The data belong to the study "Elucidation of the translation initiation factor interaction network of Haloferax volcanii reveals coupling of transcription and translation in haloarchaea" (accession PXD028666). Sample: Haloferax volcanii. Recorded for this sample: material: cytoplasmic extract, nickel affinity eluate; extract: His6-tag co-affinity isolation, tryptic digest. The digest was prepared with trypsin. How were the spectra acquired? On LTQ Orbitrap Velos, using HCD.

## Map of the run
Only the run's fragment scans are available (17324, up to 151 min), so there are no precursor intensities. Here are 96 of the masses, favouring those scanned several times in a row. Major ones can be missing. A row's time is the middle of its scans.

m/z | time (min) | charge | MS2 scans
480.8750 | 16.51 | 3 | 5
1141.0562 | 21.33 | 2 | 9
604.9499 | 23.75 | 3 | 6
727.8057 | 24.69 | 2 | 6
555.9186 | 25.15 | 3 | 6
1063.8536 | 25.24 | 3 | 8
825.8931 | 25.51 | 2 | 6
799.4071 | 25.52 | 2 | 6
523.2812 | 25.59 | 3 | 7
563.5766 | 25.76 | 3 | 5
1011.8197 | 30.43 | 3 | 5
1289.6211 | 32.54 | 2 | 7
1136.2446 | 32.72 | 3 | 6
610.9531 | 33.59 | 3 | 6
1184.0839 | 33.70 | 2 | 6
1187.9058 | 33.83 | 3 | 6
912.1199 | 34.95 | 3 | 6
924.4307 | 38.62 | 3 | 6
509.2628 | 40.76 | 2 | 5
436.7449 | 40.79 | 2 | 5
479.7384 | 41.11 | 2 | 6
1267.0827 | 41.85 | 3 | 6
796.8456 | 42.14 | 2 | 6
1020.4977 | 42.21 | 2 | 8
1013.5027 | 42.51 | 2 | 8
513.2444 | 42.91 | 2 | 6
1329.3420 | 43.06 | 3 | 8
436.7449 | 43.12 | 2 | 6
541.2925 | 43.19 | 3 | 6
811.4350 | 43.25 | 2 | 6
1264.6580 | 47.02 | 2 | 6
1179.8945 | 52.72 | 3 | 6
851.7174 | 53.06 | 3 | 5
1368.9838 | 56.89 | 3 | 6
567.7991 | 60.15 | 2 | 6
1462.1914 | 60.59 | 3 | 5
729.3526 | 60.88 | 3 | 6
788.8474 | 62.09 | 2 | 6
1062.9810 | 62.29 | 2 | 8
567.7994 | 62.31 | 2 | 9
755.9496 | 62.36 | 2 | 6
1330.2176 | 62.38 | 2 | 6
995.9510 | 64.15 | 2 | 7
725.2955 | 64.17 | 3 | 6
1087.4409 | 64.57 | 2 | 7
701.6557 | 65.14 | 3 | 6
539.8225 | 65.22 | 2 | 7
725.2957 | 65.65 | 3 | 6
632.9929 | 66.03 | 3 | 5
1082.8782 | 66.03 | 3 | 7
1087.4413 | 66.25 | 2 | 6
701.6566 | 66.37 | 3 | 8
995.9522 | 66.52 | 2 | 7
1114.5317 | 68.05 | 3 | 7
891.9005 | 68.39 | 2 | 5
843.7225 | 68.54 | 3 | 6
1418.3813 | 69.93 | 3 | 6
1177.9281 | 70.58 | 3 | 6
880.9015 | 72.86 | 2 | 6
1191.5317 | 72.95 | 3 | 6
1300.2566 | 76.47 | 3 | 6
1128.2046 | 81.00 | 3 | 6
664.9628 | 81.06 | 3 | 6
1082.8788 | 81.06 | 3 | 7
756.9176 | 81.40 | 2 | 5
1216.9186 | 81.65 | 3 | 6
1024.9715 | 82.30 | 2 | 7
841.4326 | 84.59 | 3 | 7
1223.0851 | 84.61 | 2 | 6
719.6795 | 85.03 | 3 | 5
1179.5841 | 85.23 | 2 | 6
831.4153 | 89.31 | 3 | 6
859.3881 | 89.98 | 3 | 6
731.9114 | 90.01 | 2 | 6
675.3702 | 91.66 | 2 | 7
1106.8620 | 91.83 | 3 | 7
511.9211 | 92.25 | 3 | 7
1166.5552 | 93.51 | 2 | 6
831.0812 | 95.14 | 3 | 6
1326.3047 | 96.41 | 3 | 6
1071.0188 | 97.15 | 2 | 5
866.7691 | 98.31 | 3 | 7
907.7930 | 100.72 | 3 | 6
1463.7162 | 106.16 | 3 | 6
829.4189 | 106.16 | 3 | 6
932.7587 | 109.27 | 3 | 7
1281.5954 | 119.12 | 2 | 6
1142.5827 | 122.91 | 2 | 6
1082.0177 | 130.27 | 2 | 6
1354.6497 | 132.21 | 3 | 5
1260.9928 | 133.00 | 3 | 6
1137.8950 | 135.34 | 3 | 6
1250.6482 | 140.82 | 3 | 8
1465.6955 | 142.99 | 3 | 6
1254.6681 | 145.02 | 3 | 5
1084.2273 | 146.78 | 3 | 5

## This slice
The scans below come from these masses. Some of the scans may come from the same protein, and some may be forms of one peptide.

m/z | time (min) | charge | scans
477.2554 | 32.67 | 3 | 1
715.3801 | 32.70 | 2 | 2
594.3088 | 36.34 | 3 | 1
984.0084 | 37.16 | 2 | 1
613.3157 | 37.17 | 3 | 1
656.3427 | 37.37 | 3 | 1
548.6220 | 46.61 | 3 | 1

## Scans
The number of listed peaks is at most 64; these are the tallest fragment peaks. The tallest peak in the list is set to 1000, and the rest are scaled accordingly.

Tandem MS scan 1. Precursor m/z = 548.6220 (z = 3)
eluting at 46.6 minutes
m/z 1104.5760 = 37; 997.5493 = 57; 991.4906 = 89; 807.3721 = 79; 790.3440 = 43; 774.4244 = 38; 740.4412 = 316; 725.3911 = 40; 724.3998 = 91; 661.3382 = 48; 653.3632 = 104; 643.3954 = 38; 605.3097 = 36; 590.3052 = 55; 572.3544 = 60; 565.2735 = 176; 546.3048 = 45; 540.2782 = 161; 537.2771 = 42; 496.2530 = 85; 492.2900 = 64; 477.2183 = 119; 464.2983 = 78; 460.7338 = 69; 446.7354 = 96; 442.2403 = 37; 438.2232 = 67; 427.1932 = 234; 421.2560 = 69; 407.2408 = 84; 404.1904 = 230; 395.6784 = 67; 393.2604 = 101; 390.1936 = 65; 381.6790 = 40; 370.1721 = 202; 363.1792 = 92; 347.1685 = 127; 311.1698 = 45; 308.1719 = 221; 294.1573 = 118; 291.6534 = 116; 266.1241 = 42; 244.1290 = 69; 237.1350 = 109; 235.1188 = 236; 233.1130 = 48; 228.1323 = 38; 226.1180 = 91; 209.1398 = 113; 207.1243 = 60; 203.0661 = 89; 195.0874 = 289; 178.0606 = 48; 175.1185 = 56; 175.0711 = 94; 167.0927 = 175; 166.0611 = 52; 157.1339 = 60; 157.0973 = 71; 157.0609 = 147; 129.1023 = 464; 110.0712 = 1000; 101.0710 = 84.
Fragment annotation:
| m/z | ion |
|---|---|
| 101.07 | immonium Q |
| 110.07 | immonium H |
| 167.09 | GH-CO internal |
| 175.07 | a2 |
| 195.09 | GH internal |
| 203.07 | b2 |
| 207.12 | PH-CO internal |
| 209.14 | HV-CO internal |
| 228.13 | NL internal |
| 233.11 | y2 |
| 235.12 | PH internal |
| 237.14 | HV internal |
| 244.13 | DK internal |
| 266.12 | HQ internal |
| 294.16 | GHV internal |
| 308.17 | IGH internal |
| 347.17 | b6 2+ |
| 363.18 | PHQ internal |
| 370.17 | y3 |
| 395.68 | b7-NH3 2+ |
| 404.19 | b7 2+ |
| 407.24 | IGHV internal |
| 421.26 | IIGH internal |
| 427.19 | y4 |
| 460.73 | b8 2+ |
| 477.22 | PHQN internal |
| 496.25 | b9 2+ |
| 537.28 | a5 |
| 540.28 | y5 |
| 565.27 | b5 |
| 590.31 | PHQNL internal |
| 653.36 | y6 |
| 661.34 | PHQNLA internal |
| 724.40 | y7 |
| 790.34 | b7-NH3 |
| 807.37 | b7 |
| 991.49 | b9 |
| 1104.58 | b10 |
Proposed sequence: SDKPHQNLAIIGHVD (0.99)

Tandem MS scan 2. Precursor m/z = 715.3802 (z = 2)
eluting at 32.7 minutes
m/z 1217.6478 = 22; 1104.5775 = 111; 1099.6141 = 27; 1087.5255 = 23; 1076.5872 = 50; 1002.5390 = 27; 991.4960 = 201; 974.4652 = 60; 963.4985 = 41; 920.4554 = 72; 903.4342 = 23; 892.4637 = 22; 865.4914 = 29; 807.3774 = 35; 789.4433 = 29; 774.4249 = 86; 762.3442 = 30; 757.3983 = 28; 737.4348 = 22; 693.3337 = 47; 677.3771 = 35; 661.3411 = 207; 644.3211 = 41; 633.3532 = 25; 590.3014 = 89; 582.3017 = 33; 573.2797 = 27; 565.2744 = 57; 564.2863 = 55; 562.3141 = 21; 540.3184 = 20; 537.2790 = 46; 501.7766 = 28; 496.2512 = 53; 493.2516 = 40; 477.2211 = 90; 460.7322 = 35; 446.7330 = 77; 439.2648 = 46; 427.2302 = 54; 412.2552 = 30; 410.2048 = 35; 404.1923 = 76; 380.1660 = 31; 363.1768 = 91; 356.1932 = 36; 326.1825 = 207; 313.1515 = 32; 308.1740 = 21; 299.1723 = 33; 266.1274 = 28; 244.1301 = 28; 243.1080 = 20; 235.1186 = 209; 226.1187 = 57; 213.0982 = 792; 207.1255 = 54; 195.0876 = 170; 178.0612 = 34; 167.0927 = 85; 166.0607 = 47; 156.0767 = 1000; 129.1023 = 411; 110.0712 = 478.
Compared with scan 1, this peptide measures about 214.10 Da lighter. Shared peaks include scan 1's b5, b7, b7 2+, b8 2+, b9, b9 2+ and b10. Moved by the same mass: that scan's y3 to 156.08 (y1 here), y4 to 213.10 (y2 here), y5 to 326.18 (y3 here), y6 to 439.26 (y4 here).
Fragment annotation:
| m/z | ion |
|---|---|
| 110.07 | immonium H |
| 156.08 | y1 |
| 195.09 | y2-H2O |
| 207.13 | PH-CO internal |
| 213.10 | y2 |
| 235.12 | PH internal |
| 243.11 | QN internal |
| 244.13 | DK internal |
| 299.17 | NLA internal |
| 308.17 | y3-H2O |
| 313.15 | b3-H2O |
| 326.18 | y3 |
| 356.19 | QNL internal |
| 363.18 | PHQ internal |
| 380.17 | HQN internal |
| 404.19 | b7 2+ |
| 410.20 | b4-H2O |
| 412.26 | NLAI internal |
| 427.23 | QNLA internal |
| 439.26 | y4 |
| 460.73 | b8 2+ |
| 477.22 | PHQN internal |
| 493.25 | HQNL internal |
| 496.25 | b9 2+ |
| 501.78 | y9 2+ |
| 537.28 | a5 |
| 565.27 | b5 |
| 590.30 | PHQNL internal |
| 661.34 | PHQNLA internal |
| 693.33 | b6 |
| 737.43 | y7 |
| 807.38 | b7 |
| 865.49 | y8 |
| 892.46 | a8 |
| 903.43 | b8-NH3 |
| 920.46 | b8 |
| 963.50 | a9 |
| 974.47 | b9-NH3 |
| 991.50 | b9 |
| 1002.54 | y9 |
| 1076.59 | a10 |
| 1099.61 | y10 |
| 1104.58 | b10 |
| 1217.65 | b11 |
Proposed sequence: SDKPHQNLAIIGH (0.99)

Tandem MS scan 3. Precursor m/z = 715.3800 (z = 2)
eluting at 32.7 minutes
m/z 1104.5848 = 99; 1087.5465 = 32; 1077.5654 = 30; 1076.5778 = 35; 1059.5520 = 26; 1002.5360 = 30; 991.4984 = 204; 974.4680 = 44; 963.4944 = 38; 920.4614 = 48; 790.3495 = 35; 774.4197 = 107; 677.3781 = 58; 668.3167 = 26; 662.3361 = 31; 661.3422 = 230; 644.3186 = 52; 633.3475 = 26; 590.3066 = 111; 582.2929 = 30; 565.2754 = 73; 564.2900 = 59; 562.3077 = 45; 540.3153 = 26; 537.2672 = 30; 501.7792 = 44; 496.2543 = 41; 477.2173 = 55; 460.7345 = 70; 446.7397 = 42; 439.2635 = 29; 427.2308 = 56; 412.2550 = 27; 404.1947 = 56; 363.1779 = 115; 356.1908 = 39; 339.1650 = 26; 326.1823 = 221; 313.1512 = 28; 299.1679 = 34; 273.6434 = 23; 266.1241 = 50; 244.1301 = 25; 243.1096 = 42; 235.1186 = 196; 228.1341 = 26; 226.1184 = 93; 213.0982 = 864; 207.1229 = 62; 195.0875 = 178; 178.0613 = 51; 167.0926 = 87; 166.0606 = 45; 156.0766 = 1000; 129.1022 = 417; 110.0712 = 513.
The same precursor as scan 2 and at about the same time. The peaks in common include that scan's b9 2+, b10, y1, y2, y3, y4, y9 and y9 2+.
Fragment annotation:
| m/z | ion |
|---|---|
| 110.07 | immonium H |
| 156.08 | y1 |
| 195.09 | y2-H2O |
| 207.12 | PH-CO internal |
| 213.10 | y2 |
| 228.13 | NL internal |
| 235.12 | PH internal |
| 243.11 | QN internal |
| 244.13 | DK internal |
| 266.12 | HQ internal |
| 313.15 | b3-H2O |
| 326.18 | y3 |
| 363.18 | PHQ internal |
| 404.19 | b7 2+ |
| 412.26 | NLAI internal |
| 427.23 | QNLA internal |
| 439.26 | y4 |
| 460.73 | b8 2+ |
| 496.25 | b9 2+ |
| 501.78 | y9 2+ |
| 565.28 | b5 |
| 590.31 | PHQNL internal |
| 661.34 | PHQNLA internal |
| 790.35 | b7-NH3 |
| 920.46 | b8 |
| 974.47 | b9-NH3 |
| 991.50 | b9 |
| 1002.54 | y9 |
| 1087.55 | b10-NH3 |
| 1104.58 | b10 |
Proposed sequence: SDKPHQNLAIIGH (0.99)

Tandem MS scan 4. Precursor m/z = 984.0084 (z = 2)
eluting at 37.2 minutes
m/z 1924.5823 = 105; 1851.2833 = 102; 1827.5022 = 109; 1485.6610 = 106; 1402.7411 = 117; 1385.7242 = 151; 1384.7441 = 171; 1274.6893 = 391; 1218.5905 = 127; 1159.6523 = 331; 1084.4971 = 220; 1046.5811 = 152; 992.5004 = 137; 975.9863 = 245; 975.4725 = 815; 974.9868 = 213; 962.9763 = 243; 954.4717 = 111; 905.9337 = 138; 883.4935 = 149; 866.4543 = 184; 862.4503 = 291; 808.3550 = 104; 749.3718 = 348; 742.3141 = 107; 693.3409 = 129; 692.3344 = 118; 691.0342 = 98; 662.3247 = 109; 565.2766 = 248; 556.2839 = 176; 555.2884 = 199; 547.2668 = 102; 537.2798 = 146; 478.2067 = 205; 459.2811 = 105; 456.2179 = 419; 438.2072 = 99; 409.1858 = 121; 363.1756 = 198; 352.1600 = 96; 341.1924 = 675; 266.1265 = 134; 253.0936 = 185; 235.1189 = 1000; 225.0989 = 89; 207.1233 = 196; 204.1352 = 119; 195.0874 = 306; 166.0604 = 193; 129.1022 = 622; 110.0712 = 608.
Against scan 2, the neutral mass is about 537.26 Da heavier. Recurring here: that scan's b5 and b6. Shifted by that mass: scan 2's y7 to 1274.69 (y12 here), y8 to 1402.74 (y13 here).
Fragment annotation:
| m/z | ion |
|---|---|
| 110.07 | immonium H |
| 129.10 | y1-H2O |
| 195.09 | GH internal |
| 204.14 | y2 |
| 207.12 | PH-CO internal |
| 225.10 | DH-CO internal |
| 235.12 | PH internal |
| 253.09 | DH internal |
| 266.13 | HQ internal |
| 341.19 | y3 |
| 352.16 | HVD internal |
| 363.18 | PHQ internal |
| 409.19 | GHVD internal |
| 438.21 | y4-H2O |
| 456.22 | y4 |
| 478.21 | PHQN[Deamidated] internal |
| 537.28 | y5-H2O |
| 547.27 | b5-H2O |
| 555.29 | y5 |
| 565.28 | b5 |
| 662.32 | PHQN[Deamidated]LA internal |
| 692.33 | y6 |
| 693.34 | b6 |
| 749.37 | y7 |
| 808.36 | b7 |
| 862.45 | y8 |
| 974.99 | p-H2O 2+ |
| 975.47 | b9-NH3 |
| 1046.58 | y10 |
| 1159.65 | y11 |
| 1274.69 | y12 |
| 1384.74 | y13-H2O |
| 1385.72 | y13-NH3 |
| 1402.74 | y13 |
Proposed sequence: SDKPHQN[Deamidated]LAIIGHVDHGK (0.98)

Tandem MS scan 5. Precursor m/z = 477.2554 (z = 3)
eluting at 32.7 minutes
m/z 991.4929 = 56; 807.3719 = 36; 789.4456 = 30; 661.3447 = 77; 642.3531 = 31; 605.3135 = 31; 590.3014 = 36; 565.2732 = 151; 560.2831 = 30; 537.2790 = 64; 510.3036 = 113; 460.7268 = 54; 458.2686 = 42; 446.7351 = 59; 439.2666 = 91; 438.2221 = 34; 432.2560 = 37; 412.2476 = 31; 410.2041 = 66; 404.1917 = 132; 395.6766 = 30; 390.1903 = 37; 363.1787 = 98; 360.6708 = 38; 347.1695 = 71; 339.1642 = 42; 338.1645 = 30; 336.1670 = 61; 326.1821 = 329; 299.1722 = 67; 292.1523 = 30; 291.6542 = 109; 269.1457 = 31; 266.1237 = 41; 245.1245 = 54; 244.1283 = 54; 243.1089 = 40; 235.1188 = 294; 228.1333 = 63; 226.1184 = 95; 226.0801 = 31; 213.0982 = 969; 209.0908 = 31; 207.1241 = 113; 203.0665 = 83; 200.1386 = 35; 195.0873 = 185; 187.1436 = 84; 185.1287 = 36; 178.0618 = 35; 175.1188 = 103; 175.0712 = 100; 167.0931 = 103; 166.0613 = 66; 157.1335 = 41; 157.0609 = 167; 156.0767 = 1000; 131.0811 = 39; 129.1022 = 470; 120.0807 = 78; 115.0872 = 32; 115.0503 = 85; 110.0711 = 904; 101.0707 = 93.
The same neutral mass as scan 3, in a different charge state and at about the same time. Recurring here: that scan's b5, b7 2+, b9, y1, y2, y3 and y4.
Fragment annotation:
| m/z | ion |
|---|---|
| 101.07 | immonium Q |
| 110.07 | immonium H |
| 156.08 | y1 |
| 157.13 | LA-CO internal |
| 175.07 | a2 |
| 185.13 | LA internal |
| 195.09 | y2-H2O |
| 200.14 | NL-CO internal |
| 203.07 | b2 |
| 207.12 | PH-CO internal |
| 213.10 | y2 |
| 228.13 | NL internal |
| 235.12 | PH internal |
| 243.11 | QN internal |
| 244.13 | DK internal |
| 266.12 | HQ internal |
| 299.17 | NLA internal |
| 326.18 | y3 |
| 338.16 | b6-H2O 2+ |
| 347.17 | b6 2+ |
| 363.18 | PHQ internal |
| 395.68 | b7-NH3 2+ |
| 404.19 | b7 2+ |
| 410.20 | b4-H2O |
| 439.27 | y4 |
| 510.30 | y5 |
| 537.28 | a5 |
| 565.27 | b5 |
| 590.30 | PHQNL internal |
| 661.34 | PHQNLA internal |
| 807.37 | b7 |
| 991.49 | b9 |
Proposed sequence: SDKPHQNLAIIGH (0.99)

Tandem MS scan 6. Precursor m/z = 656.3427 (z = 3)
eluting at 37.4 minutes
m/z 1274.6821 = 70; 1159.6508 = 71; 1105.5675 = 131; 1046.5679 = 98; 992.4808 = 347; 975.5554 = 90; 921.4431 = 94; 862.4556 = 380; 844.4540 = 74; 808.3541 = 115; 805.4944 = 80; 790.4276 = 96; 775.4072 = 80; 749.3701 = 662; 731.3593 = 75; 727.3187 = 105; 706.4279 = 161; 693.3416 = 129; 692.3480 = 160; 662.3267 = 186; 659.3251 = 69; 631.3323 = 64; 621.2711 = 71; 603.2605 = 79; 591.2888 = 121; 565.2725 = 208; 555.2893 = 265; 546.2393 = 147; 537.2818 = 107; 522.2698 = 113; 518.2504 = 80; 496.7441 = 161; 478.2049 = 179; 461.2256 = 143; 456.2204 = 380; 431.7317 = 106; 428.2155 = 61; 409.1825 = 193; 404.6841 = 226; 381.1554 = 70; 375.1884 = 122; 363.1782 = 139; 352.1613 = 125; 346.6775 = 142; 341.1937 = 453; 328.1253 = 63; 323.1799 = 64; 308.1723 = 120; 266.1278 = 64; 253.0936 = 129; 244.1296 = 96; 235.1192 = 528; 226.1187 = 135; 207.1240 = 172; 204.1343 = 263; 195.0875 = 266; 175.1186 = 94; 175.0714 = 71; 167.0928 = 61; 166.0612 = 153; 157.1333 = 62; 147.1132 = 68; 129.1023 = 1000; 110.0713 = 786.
The same neutral mass as scan 4, at another charge and at about the same time. Recurring here: scan 4's y4, y5, y6, y7, y8, y10, y11 and y12.
Fragment annotation:
| m/z | ion |
|---|---|
| 110.07 | immonium H |
| 129.10 | y1-H2O |
| 147.11 | y1 |
| 167.09 | GH-CO internal |
| 175.07 | a2 |
| 195.09 | GH internal |
| 204.13 | y2 |
| 207.12 | PH-CO internal |
| 235.12 | PH internal |
| 244.13 | DK internal |
| 253.09 | DH internal |
| 308.17 | IGH internal |
| 341.19 | y3 |
| 346.68 | y6 2+ |
| 352.16 | HVD internal |
| 363.18 | PHQ internal |
| 375.19 | y7 2+ |
| 381.16 | HQN[Deamidated] internal |
| 404.68 | b7 2+ |
| 409.18 | GHVD internal |
| 428.22 | b4 |
| 431.73 | y8 2+ |
| 456.22 | y4 |
| 461.23 | b8 2+ |
| 478.20 | PHQN[Deamidated] internal |
| 496.74 | b9 2+ |
| 537.28 | y5-H2O |
| 555.29 | y5 |
| 565.27 | b5 |
| 591.29 | PHQN[Deamidated]L internal |
| 662.33 | PHQN[Deamidated]LA internal |
| 692.35 | y6 |
| 731.36 | y7-H2O |
| 749.37 | y7 |
| 808.35 | b7 |
| 862.46 | y8 |
| 921.44 | b8 |
| 992.48 | b9 |
| 1046.57 | y10 |
| 1105.57 | b10 |
| 1159.65 | y11 |
| 1274.68 | y12 |
Proposed sequence: SDKPHQN[Deamidated]LAIIGHVDHGK (0.95)

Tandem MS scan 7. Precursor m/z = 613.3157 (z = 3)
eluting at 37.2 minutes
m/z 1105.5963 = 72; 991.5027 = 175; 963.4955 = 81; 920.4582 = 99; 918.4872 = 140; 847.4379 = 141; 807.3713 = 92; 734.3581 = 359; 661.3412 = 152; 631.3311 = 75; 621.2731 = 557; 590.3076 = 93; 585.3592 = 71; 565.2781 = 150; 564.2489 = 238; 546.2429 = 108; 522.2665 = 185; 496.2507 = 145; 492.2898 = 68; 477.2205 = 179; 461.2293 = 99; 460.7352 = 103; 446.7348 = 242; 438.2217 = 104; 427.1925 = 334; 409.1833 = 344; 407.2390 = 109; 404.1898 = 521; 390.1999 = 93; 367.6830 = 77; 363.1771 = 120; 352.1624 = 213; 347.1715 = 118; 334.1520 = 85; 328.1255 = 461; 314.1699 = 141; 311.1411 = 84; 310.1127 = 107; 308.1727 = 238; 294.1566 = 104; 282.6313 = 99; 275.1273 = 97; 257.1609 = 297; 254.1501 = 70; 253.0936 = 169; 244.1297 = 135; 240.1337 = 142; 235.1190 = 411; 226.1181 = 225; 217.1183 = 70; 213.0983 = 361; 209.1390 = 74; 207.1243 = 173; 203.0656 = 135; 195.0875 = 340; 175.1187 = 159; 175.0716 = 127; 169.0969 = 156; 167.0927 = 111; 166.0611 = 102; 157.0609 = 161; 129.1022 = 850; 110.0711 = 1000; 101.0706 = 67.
Against scan 1, the neutral mass is about 194.08 Da heavier. The peaks in common include that scan's b2, b5, b6 2+, b7, b7 2+, b8 2+, b9 and b9 2+. Moved by the same mass: that scan's y2 to 427.19 (y4 here), y3 to 564.25 (y5 here), y4 to 621.27 (y6 here), y5 to 734.36 (y7 here), y6 to 847.44 (y8 here).
Fragment annotation:
| m/z | ion |
|---|---|
| 101.07 | immonium Q |
| 110.07 | immonium H |
| 175.07 | a2 |
| 195.09 | y2-H2O |
| 203.07 | b2 |
| 207.12 | PH-CO internal |
| 213.10 | y2 |
| 235.12 | PH internal |
| 244.13 | DK internal |
| 253.09 | DH internal |
| 282.63 | y5 2+ |
| 294.16 | GHV internal |
| 308.17 | IGH internal |
| 310.11 | y3-H2O |
| 311.14 | y6 2+ |
| 328.13 | y3 |
| 347.17 | b6 2+ |
| 352.16 | HVD internal |
| 363.18 | PHQ internal |
| 367.68 | y7 2+ |
| 404.19 | b7 2+ |
| 407.24 | IGHV internal |
| 409.18 | y4-H2O |
| 427.19 | y4 |
| 460.74 | b8 2+ |
| 477.22 | PHQN internal |
| 496.25 | b9 2+ |
| 546.24 | y5-H2O |
| 564.25 | y5 |
| 565.28 | b5 |
| 590.31 | PHQNL internal |
| 621.27 | y6 |
| 661.34 | PHQNLA internal |
| 734.36 | y7 |
| 807.37 | b7 |
| 847.44 | y8 |
| 918.49 | y9 |
| 920.46 | b8 |
| 963.50 | a9 |
| 991.50 | b9 |
Proposed sequence: SDKPHQNLAIIGHVDHG (0.99)

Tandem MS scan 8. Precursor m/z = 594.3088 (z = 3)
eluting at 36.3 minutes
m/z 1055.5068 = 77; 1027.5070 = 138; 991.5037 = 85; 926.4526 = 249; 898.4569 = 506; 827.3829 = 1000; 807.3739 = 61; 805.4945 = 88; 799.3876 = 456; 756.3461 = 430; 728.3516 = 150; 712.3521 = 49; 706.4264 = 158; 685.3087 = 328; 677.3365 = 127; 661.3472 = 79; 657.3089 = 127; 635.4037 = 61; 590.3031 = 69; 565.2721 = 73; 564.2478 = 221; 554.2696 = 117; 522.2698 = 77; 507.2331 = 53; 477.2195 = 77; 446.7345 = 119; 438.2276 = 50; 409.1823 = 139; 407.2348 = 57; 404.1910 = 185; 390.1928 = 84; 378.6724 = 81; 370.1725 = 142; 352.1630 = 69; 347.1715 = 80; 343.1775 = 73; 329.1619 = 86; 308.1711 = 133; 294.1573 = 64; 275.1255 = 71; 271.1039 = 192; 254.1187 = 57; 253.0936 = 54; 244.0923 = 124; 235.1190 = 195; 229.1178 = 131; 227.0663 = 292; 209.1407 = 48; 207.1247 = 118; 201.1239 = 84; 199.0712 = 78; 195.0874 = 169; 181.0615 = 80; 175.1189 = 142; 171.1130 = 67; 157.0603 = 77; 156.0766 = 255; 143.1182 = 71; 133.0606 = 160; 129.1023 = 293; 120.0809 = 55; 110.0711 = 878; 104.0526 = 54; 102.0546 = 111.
Compared with scan 7, this peptide measures about 57.02 Da lighter. Recurring here: scan 7's b5, b6 2+, b7, b7 2+ and b9. Moved by the same mass, divided by the ion's charge: that scan's y2 to 156.08 (y1 here), y3 to 271.10 (y2 here), y4 to 370.17 (y3 here), y5 to 507.23 (y4 here), y5 2+ to 254.12 (y4 2+ here).
Fragment annotation:
| m/z | ion |
|---|---|
| 110.07 | immonium H |
| 156.08 | y1 |
| 253.09 | y2-H2O |
| 254.12 | y4 2+ |
| 271.10 | y2 |
| 294.16 | GHV internal |
| 308.17 | IGH internal |
| 347.17 | b6 2+ |
| 352.16 | y3-H2O |
| 370.17 | y3 |
| 404.19 | b7 2+ |
| 409.18 | GHVD internal |
| 477.22 | PHQN internal |
| 507.23 | y4 |
| 564.25 | y5 |
| 565.27 | b5 |
| 590.30 | PHQNL internal |
| 677.34 | y6 |
| 807.37 | b7 |
| 991.50 | b9 |
Proposed sequence: SDKPHQNLAIIGHVDH (0.99)

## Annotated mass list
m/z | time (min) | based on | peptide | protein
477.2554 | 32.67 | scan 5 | SDKPHQNLAIIGH | tuf
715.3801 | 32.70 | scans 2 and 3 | SDKPHQNLAIIGH | tuf
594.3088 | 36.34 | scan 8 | SDKPHQNLAIIGHVDH | tuf
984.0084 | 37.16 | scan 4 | SDKPHQN[Deamidated]LAIIGHVDHGK | tuf
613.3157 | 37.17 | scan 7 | SDKPHQNLAIIGHVDHG | tuf
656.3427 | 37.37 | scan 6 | SDKPHQN[Deamidated]LAIIGHVDHGK | tuf
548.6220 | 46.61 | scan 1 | SDKPHQNLAIIGHVD | tuf

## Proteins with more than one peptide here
- Scans 1, 2, 3, 4, 5, 6, 7 and 8: 5 peptides of Elongation factor 1-alpha (tuf, A0A6C0USX6). These scans cover residues 2-19 of its 421 residues.